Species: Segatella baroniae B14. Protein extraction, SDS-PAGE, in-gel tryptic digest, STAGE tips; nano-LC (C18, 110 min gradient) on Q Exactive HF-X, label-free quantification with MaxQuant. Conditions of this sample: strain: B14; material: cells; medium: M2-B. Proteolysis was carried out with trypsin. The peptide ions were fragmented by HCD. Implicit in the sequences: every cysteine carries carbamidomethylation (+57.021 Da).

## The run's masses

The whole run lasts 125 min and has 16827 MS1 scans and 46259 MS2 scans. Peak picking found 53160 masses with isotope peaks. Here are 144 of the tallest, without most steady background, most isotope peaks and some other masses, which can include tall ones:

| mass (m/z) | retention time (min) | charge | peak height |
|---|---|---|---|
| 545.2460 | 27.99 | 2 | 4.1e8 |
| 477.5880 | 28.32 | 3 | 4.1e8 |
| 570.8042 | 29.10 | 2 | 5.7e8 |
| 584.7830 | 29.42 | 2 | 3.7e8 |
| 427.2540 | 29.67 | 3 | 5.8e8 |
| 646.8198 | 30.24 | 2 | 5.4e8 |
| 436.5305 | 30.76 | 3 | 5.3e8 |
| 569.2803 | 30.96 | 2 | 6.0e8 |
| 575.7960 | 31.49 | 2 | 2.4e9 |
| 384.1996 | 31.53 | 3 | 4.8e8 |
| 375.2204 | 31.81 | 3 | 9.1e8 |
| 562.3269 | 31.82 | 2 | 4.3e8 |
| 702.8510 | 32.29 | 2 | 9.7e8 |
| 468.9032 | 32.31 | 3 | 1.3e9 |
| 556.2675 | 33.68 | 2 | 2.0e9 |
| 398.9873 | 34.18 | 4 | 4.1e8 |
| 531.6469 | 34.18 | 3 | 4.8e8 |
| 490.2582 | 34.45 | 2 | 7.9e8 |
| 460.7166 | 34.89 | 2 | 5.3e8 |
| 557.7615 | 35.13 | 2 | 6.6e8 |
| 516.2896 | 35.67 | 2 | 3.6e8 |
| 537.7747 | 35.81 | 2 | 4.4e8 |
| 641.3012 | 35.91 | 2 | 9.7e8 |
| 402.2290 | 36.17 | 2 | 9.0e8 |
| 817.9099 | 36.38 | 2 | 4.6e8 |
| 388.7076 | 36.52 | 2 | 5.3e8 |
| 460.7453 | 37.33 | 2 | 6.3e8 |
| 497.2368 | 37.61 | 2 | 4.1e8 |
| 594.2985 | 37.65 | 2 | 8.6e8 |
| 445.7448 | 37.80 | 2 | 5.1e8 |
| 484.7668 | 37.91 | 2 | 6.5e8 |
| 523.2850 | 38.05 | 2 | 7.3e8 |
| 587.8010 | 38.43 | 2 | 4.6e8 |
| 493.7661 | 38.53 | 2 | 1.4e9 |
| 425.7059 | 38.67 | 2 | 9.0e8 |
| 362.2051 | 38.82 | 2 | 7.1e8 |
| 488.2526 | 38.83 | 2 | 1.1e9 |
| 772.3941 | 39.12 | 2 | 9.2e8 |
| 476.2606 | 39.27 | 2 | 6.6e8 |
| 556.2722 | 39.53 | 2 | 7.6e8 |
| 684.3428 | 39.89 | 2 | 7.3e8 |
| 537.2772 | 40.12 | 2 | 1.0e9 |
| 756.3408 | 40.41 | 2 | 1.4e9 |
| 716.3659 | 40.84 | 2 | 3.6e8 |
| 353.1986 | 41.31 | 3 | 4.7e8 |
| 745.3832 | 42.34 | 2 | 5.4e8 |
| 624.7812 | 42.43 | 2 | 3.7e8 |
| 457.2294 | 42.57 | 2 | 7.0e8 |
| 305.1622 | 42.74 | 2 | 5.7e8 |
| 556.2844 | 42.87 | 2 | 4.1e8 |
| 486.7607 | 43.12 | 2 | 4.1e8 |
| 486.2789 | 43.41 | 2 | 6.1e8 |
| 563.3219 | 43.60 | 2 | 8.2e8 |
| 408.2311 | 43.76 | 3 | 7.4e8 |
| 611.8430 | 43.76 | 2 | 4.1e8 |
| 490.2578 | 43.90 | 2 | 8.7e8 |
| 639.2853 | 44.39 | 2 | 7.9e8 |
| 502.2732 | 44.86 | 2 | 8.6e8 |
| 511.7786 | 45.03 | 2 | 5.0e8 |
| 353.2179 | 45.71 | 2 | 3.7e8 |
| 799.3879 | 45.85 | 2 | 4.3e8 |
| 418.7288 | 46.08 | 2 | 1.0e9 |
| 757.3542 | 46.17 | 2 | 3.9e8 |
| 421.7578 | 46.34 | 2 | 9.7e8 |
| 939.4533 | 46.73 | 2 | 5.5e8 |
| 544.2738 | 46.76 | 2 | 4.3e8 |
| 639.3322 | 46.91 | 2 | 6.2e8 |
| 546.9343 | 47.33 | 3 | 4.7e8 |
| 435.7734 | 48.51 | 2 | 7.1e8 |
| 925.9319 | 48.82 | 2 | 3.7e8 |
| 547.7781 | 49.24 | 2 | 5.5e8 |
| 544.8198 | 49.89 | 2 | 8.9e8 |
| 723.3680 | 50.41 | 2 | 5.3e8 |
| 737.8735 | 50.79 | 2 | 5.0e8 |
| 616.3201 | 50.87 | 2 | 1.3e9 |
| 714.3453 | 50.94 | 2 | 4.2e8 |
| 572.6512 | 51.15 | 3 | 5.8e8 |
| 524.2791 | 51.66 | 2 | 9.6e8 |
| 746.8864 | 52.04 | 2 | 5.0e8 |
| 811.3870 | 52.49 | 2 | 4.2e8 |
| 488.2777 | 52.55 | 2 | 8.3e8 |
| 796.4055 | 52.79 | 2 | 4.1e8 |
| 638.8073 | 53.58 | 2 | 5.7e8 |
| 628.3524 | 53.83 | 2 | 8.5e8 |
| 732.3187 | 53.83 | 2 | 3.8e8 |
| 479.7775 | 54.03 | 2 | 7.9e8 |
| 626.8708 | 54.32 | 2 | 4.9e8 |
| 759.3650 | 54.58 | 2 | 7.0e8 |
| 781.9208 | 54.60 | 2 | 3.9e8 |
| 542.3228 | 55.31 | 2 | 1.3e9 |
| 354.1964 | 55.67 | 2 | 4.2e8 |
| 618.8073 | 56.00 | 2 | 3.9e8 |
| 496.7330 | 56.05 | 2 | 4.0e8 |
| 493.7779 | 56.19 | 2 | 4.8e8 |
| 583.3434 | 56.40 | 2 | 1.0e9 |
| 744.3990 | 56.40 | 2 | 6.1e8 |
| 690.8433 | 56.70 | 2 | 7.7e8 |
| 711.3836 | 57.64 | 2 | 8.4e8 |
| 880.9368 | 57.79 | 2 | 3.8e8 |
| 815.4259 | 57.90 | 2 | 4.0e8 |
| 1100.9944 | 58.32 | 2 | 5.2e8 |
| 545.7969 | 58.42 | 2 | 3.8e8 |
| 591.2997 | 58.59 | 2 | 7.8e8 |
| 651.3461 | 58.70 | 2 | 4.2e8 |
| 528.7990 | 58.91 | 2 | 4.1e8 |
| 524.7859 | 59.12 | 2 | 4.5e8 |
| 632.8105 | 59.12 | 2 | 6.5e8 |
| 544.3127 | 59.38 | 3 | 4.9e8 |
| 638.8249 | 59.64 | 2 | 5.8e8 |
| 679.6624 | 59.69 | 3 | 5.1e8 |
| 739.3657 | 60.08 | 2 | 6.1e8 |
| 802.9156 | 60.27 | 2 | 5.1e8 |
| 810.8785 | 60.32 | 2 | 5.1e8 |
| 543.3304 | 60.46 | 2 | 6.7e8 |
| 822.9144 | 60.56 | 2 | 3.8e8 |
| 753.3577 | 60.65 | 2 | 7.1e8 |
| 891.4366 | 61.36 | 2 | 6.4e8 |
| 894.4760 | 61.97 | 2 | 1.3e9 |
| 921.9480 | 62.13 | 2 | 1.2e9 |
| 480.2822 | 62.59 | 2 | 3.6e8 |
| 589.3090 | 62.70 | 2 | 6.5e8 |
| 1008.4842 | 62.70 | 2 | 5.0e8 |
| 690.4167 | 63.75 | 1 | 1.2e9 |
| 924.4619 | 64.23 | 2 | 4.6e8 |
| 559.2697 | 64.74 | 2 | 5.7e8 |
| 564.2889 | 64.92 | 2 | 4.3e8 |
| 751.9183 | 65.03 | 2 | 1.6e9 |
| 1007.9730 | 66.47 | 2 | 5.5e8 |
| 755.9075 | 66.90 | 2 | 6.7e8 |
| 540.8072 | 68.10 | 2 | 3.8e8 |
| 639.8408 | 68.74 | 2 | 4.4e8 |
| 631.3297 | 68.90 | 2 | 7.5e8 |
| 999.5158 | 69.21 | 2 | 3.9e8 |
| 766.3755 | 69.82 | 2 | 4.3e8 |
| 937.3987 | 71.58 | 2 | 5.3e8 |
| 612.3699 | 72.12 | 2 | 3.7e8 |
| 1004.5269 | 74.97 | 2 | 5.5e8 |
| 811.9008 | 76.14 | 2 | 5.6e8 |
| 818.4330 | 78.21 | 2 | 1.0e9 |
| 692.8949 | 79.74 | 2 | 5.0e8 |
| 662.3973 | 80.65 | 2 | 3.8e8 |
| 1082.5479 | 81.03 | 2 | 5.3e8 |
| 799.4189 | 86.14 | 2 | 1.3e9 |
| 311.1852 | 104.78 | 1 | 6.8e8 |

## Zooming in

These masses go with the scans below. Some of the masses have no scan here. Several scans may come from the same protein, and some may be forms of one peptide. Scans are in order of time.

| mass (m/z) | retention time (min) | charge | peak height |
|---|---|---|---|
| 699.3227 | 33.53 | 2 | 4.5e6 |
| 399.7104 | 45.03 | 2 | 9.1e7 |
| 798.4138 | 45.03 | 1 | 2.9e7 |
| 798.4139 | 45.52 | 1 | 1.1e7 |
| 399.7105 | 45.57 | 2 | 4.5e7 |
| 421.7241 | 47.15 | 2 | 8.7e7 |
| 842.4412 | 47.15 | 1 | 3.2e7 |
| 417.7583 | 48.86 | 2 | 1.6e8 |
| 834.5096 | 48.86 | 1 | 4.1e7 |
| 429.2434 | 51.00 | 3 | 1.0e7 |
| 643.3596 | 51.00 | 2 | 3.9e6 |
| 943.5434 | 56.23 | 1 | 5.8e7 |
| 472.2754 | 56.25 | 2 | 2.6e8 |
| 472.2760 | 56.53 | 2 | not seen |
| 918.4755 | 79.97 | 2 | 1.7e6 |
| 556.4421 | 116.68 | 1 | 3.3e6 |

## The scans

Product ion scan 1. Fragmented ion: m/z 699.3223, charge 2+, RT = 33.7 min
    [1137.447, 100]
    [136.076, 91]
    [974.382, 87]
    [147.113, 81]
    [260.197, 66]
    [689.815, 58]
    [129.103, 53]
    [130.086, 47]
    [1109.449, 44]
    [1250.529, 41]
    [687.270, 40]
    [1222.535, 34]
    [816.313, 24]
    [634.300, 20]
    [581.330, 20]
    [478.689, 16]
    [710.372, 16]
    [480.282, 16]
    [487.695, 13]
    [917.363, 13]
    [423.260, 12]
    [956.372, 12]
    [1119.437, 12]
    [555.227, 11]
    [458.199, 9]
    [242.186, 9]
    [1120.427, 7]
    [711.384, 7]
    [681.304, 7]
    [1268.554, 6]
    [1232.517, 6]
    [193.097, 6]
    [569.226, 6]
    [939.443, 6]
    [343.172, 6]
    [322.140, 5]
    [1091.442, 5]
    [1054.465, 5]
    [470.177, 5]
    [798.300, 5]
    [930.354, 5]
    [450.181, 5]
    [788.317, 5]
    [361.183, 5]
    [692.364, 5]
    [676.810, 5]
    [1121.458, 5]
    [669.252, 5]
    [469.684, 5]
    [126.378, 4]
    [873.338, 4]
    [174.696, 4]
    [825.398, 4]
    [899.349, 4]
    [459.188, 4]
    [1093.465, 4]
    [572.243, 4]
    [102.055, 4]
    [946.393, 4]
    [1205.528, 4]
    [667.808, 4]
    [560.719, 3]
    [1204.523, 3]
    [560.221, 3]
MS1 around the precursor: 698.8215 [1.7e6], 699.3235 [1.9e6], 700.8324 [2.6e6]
What it could be:
  EGRDNDETGYLK via the M+1 peak (very high)
From: TPR domain protein (PBR_1107, D8E017, Segatella baroniae)
Marked peaks: a1+ (102.06); y1-H2O+ (129.10); y1-NH3+ (130.09); Imm-Y (136.08); y1+ (147.11); y2-H2O+ (242.19); y2+ (260.20); int(TGY) (322.14); b3+ (343.17); y3+ (423.26); b8-H2O++ (450.18); b4+ (458.20); b8++ (459.19); b9-H2O++ (478.69); y4+ (480.28); b9++ (487.70); b10-H2O++ (560.22); b10-NH3++ (560.72); b10++ (569.23); b5+ (572.24); y5+ (581.33); y11++ (634.30); b6+ (687.27); precursor-H2O++ (689.82); y6-H2O+ (692.36); y6+ (710.37); a7+ (788.32); b7-H2O+ (798.30); b7+ (816.31); y7+ (825.40); b8-H2O+ (899.35); b8+ (917.36); y8+ (939.44); a9+ (946.39); b9-H2O+ (956.37); b9+ (974.38); y9+ (1054.47); a10+ (1109.45); b10-H2O+ (1119.44); b10-NH3+ (1120.43); b10+ (1137.45); a11+ (1222.54); b11-H2O+ (1232.52); b11+ (1250.53)

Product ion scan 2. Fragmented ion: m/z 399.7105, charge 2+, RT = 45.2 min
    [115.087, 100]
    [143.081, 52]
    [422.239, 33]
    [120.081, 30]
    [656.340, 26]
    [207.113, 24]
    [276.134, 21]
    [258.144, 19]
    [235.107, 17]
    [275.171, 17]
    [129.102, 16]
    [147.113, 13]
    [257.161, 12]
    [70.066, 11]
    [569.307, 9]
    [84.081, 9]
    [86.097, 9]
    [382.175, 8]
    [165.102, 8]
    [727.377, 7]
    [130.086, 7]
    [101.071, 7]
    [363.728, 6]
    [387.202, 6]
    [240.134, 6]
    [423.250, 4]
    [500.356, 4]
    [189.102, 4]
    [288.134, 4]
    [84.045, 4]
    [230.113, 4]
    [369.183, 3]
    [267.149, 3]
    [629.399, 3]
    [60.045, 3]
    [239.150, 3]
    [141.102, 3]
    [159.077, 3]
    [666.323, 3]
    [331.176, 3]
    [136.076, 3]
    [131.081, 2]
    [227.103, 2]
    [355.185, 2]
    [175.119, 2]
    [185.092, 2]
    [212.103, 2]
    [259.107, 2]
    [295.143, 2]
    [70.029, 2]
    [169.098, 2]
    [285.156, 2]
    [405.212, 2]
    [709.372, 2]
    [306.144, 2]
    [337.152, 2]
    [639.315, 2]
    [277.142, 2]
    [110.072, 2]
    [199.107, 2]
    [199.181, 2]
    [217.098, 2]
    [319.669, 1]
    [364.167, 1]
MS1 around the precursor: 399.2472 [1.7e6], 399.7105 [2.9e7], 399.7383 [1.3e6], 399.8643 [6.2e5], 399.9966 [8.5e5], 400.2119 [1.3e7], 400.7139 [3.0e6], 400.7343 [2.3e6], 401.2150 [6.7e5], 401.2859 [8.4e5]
What it could be:
  AASFFQK (very high)
From: TPR domain protein (PBR_1107, D8E017, Segatella baroniae)
Marked peaks: Imm-S (60.05); Imm-Q-NH3 (84.05); Imm-K-NH3 (84.08); Imm-Q (101.07); a2+ (115.09); Imm-F (120.08); y1-H2O+ (129.10); y1-NH3+ (130.09); int(AS-CO) (131.08); b2+ (143.08); y1+ (147.11); int(AS) (159.08); int(SF-CO) (207.11); b3-H2O+ (212.10); int(SF-H2O) (217.10); b3+ (230.11); int(SF) (235.11); y2-H2O+ (257.16); y2-NH3+ (258.14); int(FF-CO) (267.15); y2+ (275.17); int(FQ) (276.13); y4++ (285.16); int(ASF-H2O) (288.13); int(FF) (295.14); int(ASF) (306.14); y5-H2O++ (319.67); y6-H2O++ (355.19); int(SFF-H2O) (364.17); int(SFF) (382.18); y3-NH3+ (405.21); y3+ (422.24); y4+ (569.31); y5-NH3+ (639.32); y5+ (656.34); y6-H2O+ (709.37); y6+ (727.38)

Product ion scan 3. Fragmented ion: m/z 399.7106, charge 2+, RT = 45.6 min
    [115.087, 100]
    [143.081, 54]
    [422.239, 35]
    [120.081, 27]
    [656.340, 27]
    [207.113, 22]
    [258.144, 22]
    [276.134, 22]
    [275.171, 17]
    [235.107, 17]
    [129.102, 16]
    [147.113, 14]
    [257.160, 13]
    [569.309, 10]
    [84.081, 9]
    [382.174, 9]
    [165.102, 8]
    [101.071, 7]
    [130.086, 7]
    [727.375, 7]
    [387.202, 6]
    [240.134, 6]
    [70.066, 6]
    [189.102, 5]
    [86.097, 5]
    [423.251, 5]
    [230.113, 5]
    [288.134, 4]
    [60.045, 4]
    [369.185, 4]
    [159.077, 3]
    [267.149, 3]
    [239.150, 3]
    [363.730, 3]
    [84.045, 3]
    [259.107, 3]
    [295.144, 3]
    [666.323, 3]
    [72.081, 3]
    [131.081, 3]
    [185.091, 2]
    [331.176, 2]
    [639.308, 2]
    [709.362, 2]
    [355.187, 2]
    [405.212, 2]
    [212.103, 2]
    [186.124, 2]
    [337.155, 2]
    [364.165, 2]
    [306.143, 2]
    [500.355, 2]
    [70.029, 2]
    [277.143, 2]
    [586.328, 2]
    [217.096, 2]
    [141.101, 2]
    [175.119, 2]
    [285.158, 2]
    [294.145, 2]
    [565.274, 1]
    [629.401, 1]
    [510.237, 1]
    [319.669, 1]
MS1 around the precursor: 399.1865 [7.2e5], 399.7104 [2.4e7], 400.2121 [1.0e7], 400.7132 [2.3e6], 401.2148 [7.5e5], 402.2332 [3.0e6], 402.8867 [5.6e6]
Same precursor as scan 2 and at about the same time. The peaks in common include that scan's b3+, y1+, y2+, y3+, y4+, y4++, y5+ and y6+.
What it could be:
  AASFFQK (very high)
From: TPR domain protein (PBR_1107, D8E017, Segatella baroniae)
Marked peaks: Imm-S (60.05); Imm-Q-NH3 (84.05); Imm-K-NH3 (84.08); Imm-Q (101.07); a2+ (115.09); Imm-F (120.08); y1-H2O+ (129.10); y1-NH3+ (130.09); int(AS-CO) (131.08); b2+ (143.08); y1+ (147.11); int(AS) (159.08); int(SF-CO) (207.11); b3-H2O+ (212.10); int(SF-H2O) (217.10); b3+ (230.11); int(SF) (235.11); y2-H2O+ (257.16); y2-NH3+ (258.14); int(FF-CO) (267.15); y2+ (275.17); int(FQ) (276.13); y4++ (285.16); int(ASF-H2O) (288.13); int(FF) (295.14); int(ASF) (306.14); y5-H2O++ (319.67); y6-H2O++ (355.19); int(SFF-H2O) (364.17); int(SFF) (382.17); y3-NH3+ (405.21); y3+ (422.24); int(SFFQ) (510.24); y4+ (569.31); y5-NH3+ (639.31); y5+ (656.34); y6-H2O+ (709.36); y6+ (727.38)

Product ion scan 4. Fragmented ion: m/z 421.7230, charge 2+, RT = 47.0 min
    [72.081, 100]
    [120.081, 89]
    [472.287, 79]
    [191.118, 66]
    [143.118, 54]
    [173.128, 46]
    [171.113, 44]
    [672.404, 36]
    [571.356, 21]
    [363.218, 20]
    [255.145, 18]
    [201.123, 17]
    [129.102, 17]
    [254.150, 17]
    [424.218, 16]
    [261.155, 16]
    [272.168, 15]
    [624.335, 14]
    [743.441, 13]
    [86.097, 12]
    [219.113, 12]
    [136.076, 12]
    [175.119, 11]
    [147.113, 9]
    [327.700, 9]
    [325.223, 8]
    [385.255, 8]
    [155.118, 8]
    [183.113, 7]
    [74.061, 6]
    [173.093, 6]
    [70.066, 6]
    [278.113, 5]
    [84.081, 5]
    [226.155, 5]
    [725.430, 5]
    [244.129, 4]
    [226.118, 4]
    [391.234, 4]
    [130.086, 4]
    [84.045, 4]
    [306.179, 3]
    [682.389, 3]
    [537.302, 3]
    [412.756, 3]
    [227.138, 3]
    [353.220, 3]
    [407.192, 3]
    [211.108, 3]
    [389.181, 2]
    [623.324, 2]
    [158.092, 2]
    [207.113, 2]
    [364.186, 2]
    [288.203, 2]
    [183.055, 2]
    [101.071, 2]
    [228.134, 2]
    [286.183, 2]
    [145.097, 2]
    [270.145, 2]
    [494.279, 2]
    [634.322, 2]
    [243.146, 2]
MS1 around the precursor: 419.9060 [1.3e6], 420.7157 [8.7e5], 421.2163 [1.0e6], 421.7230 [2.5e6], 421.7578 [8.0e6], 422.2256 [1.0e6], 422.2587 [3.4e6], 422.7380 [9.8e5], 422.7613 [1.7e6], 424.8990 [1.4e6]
What it could be:
  AFSIYNK (very high)
From: TPR domain protein (PBR_1107, D8E017, Segatella baroniae)
Marked peaks: Imm-K-NH3 (84.08); Imm-L/I (86.10); Imm-F (120.08); y1-H2O+ (129.10); y1-NH3+ (130.09); Imm-Y (136.08); y1+ (147.11); a2+ (191.12); b2+ (219.11); y2-H2O+ (243.15); y2-NH3+ (244.13); y2+ (261.16); int(SIY) (364.19); y3-NH3+ (407.19); y3+ (424.22); y4+ (537.30); y5+ (624.34)
Looks chimeric with: VATVSLPR, 2+, precursor 421.76. Ions: b2+ (171.11); y1+ (175.12); y3+ (385.26); y4+ (472.29); y5+ (571.36); y6+ (672.40); y7+ (743.44)

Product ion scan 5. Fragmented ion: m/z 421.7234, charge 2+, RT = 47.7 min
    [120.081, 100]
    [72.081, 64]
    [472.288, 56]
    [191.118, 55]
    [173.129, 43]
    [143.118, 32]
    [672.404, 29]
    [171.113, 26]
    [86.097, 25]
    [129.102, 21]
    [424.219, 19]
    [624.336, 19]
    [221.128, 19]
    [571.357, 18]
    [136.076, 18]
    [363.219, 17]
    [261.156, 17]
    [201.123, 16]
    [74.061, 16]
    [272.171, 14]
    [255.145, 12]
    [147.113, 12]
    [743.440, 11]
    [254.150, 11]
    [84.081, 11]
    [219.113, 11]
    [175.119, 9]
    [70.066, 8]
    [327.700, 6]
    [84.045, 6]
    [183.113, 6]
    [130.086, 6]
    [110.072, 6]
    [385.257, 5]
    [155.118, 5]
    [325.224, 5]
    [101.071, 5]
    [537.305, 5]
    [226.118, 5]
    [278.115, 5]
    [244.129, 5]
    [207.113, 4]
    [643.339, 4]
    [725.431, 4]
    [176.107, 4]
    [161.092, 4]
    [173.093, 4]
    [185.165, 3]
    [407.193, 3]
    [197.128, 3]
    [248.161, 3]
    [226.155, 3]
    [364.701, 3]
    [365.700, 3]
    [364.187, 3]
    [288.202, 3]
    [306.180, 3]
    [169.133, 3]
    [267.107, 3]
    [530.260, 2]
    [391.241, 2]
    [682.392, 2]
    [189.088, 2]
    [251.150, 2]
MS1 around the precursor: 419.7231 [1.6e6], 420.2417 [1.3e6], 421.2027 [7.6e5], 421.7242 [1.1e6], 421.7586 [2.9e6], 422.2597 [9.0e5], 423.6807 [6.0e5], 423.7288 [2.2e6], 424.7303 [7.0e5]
Same precursor as scan 4. Recurring here: scan 4's b2+, y1+, y2+, y3+, y4+ and y5+.
What it could be:
  AFSIYNK (very high)
From: TPR domain protein (PBR_1107, D8E017, Segatella baroniae)
Marked peaks: Imm-K-NH3 (84.08); Imm-L/I (86.10); Imm-F (120.08); y1-H2O+ (129.10); y1-NH3+ (130.09); Imm-Y (136.08); y1+ (147.11); a2+ (191.12); b2+ (219.11); y2-NH3+ (244.13); y2+ (261.16); int(SIY) (364.19); y3-NH3+ (407.19); y3+ (424.22); y4+ (537.31); y5+ (624.34)
Looks chimeric with: VATVSLPR, 2+, precursor 421.76. Ions: b2+ (171.11); y1+ (175.12); y2+ (272.17); y3+ (385.26); y4+ (472.29); y5+ (571.36); y6+ (672.40); y7+ (743.44)

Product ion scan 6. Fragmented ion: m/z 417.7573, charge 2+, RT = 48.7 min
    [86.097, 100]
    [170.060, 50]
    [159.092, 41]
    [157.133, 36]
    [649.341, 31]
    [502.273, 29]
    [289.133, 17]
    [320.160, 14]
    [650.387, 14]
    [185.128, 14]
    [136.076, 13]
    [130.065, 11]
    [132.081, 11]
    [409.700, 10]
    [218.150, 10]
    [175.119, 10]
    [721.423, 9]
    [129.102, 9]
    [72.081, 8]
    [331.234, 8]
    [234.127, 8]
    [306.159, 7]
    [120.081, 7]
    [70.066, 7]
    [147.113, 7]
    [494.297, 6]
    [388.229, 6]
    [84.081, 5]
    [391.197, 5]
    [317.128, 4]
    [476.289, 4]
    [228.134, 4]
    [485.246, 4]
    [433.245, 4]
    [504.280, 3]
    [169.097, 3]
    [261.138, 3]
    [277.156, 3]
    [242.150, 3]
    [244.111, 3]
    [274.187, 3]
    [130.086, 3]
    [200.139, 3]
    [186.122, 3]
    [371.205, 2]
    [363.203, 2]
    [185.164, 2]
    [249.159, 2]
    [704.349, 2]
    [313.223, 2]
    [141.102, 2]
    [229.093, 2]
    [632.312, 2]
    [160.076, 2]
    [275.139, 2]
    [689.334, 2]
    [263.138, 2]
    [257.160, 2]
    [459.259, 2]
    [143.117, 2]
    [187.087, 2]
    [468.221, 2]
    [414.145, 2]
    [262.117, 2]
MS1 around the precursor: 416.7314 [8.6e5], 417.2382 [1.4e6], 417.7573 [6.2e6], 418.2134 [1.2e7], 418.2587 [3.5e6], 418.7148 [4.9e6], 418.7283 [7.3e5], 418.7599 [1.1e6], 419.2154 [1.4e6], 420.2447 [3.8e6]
What it could be:
  LAGVYLAK (very high)
From: TPR domain protein (PBR_1107, D8E017, Segatella baroniae)
Marked peaks: Imm-V (72.08); Imm-K-NH3 (84.08); Imm-L/I (86.10); y1-H2O+ (129.10); y1-NH3+ (130.09); Imm-Y (136.08); y1+ (147.11); a2+ (157.13); b2+ (185.13); y2-H2O+ (200.14); y2+ (218.15); int(AGV) (228.13); b3+ (242.15); y3-H2O+ (313.22); int(GVY) (320.16); y3+ (331.23); int(AGVY) (391.20); int(GVYL) (433.25); y4-H2O+ (476.29); y4+ (494.30); b5+ (504.28); y6+ (650.39); y7+ (721.42)

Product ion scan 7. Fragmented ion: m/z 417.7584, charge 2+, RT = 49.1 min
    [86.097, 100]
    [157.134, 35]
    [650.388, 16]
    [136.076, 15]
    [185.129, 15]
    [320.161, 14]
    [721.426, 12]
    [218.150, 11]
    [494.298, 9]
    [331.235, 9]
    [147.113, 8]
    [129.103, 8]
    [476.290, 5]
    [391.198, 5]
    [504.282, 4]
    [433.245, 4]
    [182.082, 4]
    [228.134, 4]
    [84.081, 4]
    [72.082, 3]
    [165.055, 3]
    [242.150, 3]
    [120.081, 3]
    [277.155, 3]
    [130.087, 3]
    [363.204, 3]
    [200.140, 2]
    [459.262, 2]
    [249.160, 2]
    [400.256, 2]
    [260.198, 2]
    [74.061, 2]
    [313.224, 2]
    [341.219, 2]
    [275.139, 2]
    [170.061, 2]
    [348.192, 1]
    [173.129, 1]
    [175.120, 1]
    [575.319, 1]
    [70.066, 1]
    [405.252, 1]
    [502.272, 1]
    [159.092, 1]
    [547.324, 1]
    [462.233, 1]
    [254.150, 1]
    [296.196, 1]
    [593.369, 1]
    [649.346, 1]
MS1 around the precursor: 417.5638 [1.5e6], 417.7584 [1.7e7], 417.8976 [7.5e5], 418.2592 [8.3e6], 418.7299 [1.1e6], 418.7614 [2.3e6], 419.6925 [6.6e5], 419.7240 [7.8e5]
The same precursor as scan 6 and at about the same time. Recurring here: that scan's b3+, b5+, y1+, y2+, y3+, y4+, y6+ and y7+.
What it could be:
  LAGVYLAK (very high)
From: TPR domain protein (PBR_1107, D8E017, Segatella baroniae)
Marked peaks: Imm-V (72.08); Imm-K-NH3 (84.08); Imm-L/I (86.10); y1-H2O+ (129.10); y1-NH3+ (130.09); Imm-Y (136.08); y1+ (147.11); a2+ (157.13); b2+ (185.13); y2-H2O+ (200.14); y2+ (218.15); int(AGV) (228.13); b3+ (242.15); int(YL-CO) (249.16); int(YL) (277.16); y3-H2O+ (313.22); int(GVY) (320.16); y3+ (331.24); b4+ (341.22); int(YLA) (348.19); int(AGVY) (391.20); int(GVYL) (433.25); y4-H2O+ (476.29); y4+ (494.30); b5+ (504.28); y5+ (593.37); y6+ (650.39); y7+ (721.43)

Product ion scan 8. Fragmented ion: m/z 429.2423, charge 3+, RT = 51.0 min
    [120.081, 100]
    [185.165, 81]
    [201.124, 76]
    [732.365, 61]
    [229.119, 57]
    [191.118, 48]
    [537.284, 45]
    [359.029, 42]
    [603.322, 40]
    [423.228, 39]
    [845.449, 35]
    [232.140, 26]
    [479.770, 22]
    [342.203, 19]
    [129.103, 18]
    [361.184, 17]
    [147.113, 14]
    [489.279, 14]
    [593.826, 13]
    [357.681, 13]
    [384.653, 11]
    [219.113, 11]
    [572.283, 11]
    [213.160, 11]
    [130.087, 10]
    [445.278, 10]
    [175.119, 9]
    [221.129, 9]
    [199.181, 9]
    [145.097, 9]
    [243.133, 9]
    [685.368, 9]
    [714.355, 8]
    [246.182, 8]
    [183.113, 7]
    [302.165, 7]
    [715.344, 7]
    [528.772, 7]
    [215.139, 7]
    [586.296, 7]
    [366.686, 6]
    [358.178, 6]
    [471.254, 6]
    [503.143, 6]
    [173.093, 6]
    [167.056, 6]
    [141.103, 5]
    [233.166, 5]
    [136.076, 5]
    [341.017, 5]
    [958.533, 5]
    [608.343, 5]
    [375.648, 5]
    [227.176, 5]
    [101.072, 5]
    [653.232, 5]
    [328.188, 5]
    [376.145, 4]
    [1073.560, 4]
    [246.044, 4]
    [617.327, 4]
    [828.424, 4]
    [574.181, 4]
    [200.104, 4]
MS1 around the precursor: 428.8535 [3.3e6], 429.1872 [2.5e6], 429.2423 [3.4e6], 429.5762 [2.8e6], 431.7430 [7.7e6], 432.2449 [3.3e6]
What it could be:
  VIDLLENKEGR (very high)
From: TPR domain protein (PBR_1107, D8E017, Segatella baroniae)
Marked peaks: y1+ (175.12); a2+ (185.17); int(LL-CO) (199.18); int(ID-CO) (201.12); b2+ (213.16); int(LE-CO) (215.14); int(LL) (227.18); int(ID) (229.12); y2+ (232.14); int(LE) (243.13); y5++ (302.17); b3+ (328.19); int(IDL) (342.20); y6-H2O++ (357.68); y3+ (361.18); y6++ (366.69); y7++ (423.23); y8-NH3++ (471.25); y8++ (479.77); y4+ (489.28); y9-NH3++ (528.77); y9++ (537.28); y5-NH3+ (586.30); y10++ (593.83); y5+ (603.32); y6-H2O+ (714.36); y6-NH3+ (715.34); y6+ (732.37); y7-NH3+ (828.42); y7+ (845.45); y8+ (958.53); y9+ (1073.56)

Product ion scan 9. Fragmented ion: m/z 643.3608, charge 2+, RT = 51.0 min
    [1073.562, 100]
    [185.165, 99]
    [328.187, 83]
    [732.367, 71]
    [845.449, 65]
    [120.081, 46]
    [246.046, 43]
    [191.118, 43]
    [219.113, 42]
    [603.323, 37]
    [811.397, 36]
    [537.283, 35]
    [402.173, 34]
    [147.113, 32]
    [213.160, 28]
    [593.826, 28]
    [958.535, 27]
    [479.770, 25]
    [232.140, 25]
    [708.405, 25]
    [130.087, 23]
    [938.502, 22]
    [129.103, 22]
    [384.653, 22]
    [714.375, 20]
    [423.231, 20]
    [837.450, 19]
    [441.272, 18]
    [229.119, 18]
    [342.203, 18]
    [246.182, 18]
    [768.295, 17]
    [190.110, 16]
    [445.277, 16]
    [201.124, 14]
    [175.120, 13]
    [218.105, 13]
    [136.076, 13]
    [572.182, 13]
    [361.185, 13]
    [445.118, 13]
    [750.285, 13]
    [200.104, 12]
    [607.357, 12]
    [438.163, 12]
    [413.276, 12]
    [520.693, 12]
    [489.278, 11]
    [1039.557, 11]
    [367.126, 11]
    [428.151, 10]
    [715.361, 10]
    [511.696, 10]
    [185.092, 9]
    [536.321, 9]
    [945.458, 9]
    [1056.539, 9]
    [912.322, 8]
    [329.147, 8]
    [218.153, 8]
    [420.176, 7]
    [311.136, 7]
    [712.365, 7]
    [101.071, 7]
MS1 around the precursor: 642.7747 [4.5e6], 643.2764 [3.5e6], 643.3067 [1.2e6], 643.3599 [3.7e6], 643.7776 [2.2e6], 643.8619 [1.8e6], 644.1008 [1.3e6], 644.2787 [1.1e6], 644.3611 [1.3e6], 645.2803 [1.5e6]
Same neutral mass as scan 8, in a different charge state and at about the same time. Shared peaks include scan 8's y6+, y7+, y7++, y8+, y8++, y9+, y9++ and y10++.
What it could be:
  VIDLLENKEGR (very high)
From: TPR domain protein (PBR_1107, D8E017, Segatella baroniae)
Marked peaks: y1+ (175.12); a2+ (185.17); int(ID-CO) (201.12); b2+ (213.16); int(ID) (229.12); y2+ (232.14); b3+ (328.19); int(IDL) (342.20); y3+ (361.19); a4+ (413.28); y7++ (423.23); b4+ (441.27); y8++ (479.77); y4+ (489.28); y9++ (537.28); y10++ (593.83); y5+ (603.32); y6+ (732.37); y7+ (845.45); y8+ (958.54); y9-NH3+ (1056.54); y9+ (1073.56)

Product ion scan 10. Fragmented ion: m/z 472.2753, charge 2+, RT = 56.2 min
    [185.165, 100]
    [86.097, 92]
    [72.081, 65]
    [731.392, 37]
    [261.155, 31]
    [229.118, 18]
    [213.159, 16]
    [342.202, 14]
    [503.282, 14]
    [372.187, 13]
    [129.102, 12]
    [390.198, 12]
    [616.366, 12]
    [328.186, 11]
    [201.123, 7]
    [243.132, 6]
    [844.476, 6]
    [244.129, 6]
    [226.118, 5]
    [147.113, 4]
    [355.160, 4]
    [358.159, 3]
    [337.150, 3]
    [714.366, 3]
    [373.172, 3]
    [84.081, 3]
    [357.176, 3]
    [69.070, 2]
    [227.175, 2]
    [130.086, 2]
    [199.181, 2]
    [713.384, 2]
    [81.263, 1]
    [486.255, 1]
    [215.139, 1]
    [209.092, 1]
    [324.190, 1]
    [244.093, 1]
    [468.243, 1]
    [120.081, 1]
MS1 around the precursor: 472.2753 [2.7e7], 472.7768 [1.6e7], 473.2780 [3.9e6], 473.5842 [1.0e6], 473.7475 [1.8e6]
Compared with scan 8, the neutral mass is about 342.17 Da lighter. Recurring here: that scan's b2+ and b3+. Moved by the same mass: that scan's y4+ to 147.11 (y1+ here), y5+ to 261.16 (y2+ here), y6+ to 390.20 (y3+ here), y7+ to 503.28 (y4+ here), y8+ to 616.37 (y5+ here).
What it could be:
  VIDLLENK (very high)
From: TPR domain protein (PBR_1107, D8E017, Segatella baroniae)
Marked peaks: Imm-V (72.08); Imm-K-NH3 (84.08); Imm-L/I (86.10); y1-H2O+ (129.10); y1-NH3+ (130.09); y1+ (147.11); a2+ (185.17); int(LL-CO) (199.18); int(ID-CO) (201.12); b2+ (213.16); int(LE-CO) (215.14); int(LL) (227.18); int(ID) (229.12); int(LE) (243.13); int(EN) (244.09); y2-NH3+ (244.13); y2+ (261.16); b3+ (328.19); int(IDL) (342.20); int(LEN) (357.18); y3-H2O+ (372.19); y3-NH3+ (373.17); y3+ (390.20); y4-NH3+ (486.26); y4+ (503.28); y5+ (616.37); y6-H2O+ (713.38); y6-NH3+ (714.37); y6+ (731.39); y7+ (844.48)

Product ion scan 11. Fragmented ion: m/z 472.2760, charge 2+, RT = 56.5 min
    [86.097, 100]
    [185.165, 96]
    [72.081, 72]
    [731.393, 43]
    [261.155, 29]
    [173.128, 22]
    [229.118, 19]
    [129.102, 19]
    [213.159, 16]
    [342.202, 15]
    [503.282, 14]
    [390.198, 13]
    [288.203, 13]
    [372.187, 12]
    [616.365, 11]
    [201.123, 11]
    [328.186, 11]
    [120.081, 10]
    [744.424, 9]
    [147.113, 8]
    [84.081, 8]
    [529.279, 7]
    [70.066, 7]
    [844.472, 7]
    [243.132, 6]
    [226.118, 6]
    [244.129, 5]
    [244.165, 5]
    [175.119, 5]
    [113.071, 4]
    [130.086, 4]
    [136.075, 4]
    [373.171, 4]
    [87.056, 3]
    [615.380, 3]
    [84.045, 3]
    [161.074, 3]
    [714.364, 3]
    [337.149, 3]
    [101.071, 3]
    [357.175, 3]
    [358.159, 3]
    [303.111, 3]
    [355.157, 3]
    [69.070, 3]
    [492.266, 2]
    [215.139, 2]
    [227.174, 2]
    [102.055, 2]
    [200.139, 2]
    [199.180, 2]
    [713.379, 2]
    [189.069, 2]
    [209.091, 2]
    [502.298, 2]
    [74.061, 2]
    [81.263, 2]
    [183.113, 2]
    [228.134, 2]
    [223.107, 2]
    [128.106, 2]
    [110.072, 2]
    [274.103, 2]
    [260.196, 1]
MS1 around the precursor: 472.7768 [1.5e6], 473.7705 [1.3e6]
Same precursor as scan 10 and at about the same time. Shared peaks include that scan's b3+, y1+, y2+, y3+, y4+, y5+, y6+ and y7+.
What it could be:
  VIDLLENK (very high)
From: TPR domain protein (PBR_1107, D8E017, Segatella baroniae)
Marked peaks: Imm-V (72.08); Imm-E-H2O (84.05); Imm-K-NH3 (84.08); Imm-L/I (86.10); Imm-N (87.06); Imm-E (102.06); y1-H2O+ (129.10); y1-NH3+ (130.09); y1+ (147.11); a2+ (185.17); int(LL-CO) (199.18); int(ID-CO) (201.12); b2+ (213.16); int(LE-CO) (215.14); int(LL) (227.17); int(ID) (229.12); int(LE) (243.13); y2-NH3+ (244.13); y2+ (261.16); b3+ (328.19); int(IDL) (342.20); int(LEN) (357.18); y3-H2O+ (372.19); y3-NH3+ (373.17); y3+ (390.20); y4+ (503.28); y5+ (616.37); y6-H2O+ (713.38); y6-NH3+ (714.36); y6+ (731.39); y7+ (844.47)

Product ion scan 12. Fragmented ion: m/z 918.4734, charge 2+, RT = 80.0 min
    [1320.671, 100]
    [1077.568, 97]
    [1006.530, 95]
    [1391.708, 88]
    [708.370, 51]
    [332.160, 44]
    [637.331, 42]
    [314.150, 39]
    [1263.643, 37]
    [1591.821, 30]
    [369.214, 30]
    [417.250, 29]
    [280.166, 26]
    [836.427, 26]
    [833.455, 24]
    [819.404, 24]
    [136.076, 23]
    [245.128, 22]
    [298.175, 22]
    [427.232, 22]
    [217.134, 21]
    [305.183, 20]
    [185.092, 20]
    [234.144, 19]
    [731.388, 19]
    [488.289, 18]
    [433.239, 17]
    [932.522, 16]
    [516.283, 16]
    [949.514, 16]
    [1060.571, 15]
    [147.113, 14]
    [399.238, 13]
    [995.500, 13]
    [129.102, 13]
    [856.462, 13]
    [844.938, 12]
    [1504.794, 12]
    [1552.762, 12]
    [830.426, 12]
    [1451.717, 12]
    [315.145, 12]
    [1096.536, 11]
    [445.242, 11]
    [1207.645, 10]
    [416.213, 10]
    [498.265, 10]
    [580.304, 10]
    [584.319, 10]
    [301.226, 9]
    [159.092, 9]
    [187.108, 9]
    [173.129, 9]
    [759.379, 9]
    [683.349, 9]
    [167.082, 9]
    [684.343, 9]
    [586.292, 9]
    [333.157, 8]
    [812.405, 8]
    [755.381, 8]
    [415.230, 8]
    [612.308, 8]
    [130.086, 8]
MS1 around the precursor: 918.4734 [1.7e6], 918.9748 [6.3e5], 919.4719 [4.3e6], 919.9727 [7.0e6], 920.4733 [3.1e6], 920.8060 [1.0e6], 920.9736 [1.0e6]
What it could be:
  FPSIAGWAGLQAGFQASK (very high)
From: TPR domain protein (PBR_1107, D8E017, Segatella baroniae)
Marked peaks: y1-H2O+ (129.10); y1-NH3+ (130.09); y1+ (147.11); Imm-W (159.09); int(PS-H2O) (167.08); int(PS) (185.09); a2+ (217.13); y2+ (234.14); b2+ (245.13); int(PSI-H2O) (280.17); int(PSI) (298.18); y3+ (305.18); b3-H2O+ (314.15); int(AGW) (315.15); b3+ (332.16); int(GFQ) (333.16); int(PSIA) (369.21); y4-H2O+ (415.23); y4-NH3+ (416.21); a4+ (417.25); b4-H2O+ (427.23); y4+ (433.24); b4+ (445.24); a5+ (488.29); b5-H2O+ (498.27); b5+ (516.28); y5+ (580.30); y6+ (637.33); y7+ (708.37); a7+ (731.39); b7+ (759.38); b8-H2O+ (812.41); y8-NH3+ (819.40); b8+ (830.43); y8+ (836.43); y17++ (844.94); y9+ (949.51); y10+ (1006.53); y11+ (1077.57); y12+ (1263.64); y13+ (1320.67); y14+ (1391.71); y15+ (1504.79); y16+ (1591.82)
Looks chimeric with: ATITEDFQVMQNLVTK, 2+, precursor 919.47. Ions: y7+ (833.46); y8+ (932.52); y10+ (1207.65); y12+ (1451.72); y13+ (1552.76)

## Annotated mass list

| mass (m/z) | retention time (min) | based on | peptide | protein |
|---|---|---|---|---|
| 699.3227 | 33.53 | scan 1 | EGRDNDETGYLK via the M+1 peak | TPR domain protein (D8E017) |
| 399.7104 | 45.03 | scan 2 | AASFFQK | TPR domain protein (D8E017) |
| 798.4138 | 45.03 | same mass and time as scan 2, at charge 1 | AASFFQK | TPR domain protein (D8E017) |
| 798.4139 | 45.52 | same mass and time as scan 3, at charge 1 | AASFFQK | TPR domain protein (D8E017) |
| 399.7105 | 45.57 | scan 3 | AASFFQK | TPR domain protein (D8E017) |
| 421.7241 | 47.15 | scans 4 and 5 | AFSIYNK | TPR domain protein (D8E017) |
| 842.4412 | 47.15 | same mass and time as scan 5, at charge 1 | AFSIYNK | TPR domain protein (D8E017) |
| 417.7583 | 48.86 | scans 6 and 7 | LAGVYLAK | TPR domain protein (D8E017) |
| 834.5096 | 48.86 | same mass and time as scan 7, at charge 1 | LAGVYLAK | TPR domain protein (D8E017) |
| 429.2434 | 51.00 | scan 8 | VIDLLENKEGR | TPR domain protein (D8E017) |
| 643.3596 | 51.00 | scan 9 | VIDLLENKEGR | TPR domain protein (D8E017) |
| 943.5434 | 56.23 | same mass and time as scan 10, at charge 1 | VIDLLENK | TPR domain protein (D8E017) |
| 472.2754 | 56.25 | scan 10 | VIDLLENK | TPR domain protein (D8E017) |
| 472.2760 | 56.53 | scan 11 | VIDLLENK | TPR domain protein (D8E017) |
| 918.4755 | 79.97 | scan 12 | FPSIAGWAGLQAGFQASK | TPR domain protein (D8E017) |
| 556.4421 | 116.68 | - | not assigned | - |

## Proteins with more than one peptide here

- Scans 1, 2, 3, 4, 5, 6, 7, 8, 9, 10, 11 and 12: 7 peptides of TPR domain protein (PBR_1107, D8E017, Segatella baroniae). These scans cover residues 333-340, 356-362, 367-384 and 391-417 of its 466 residues.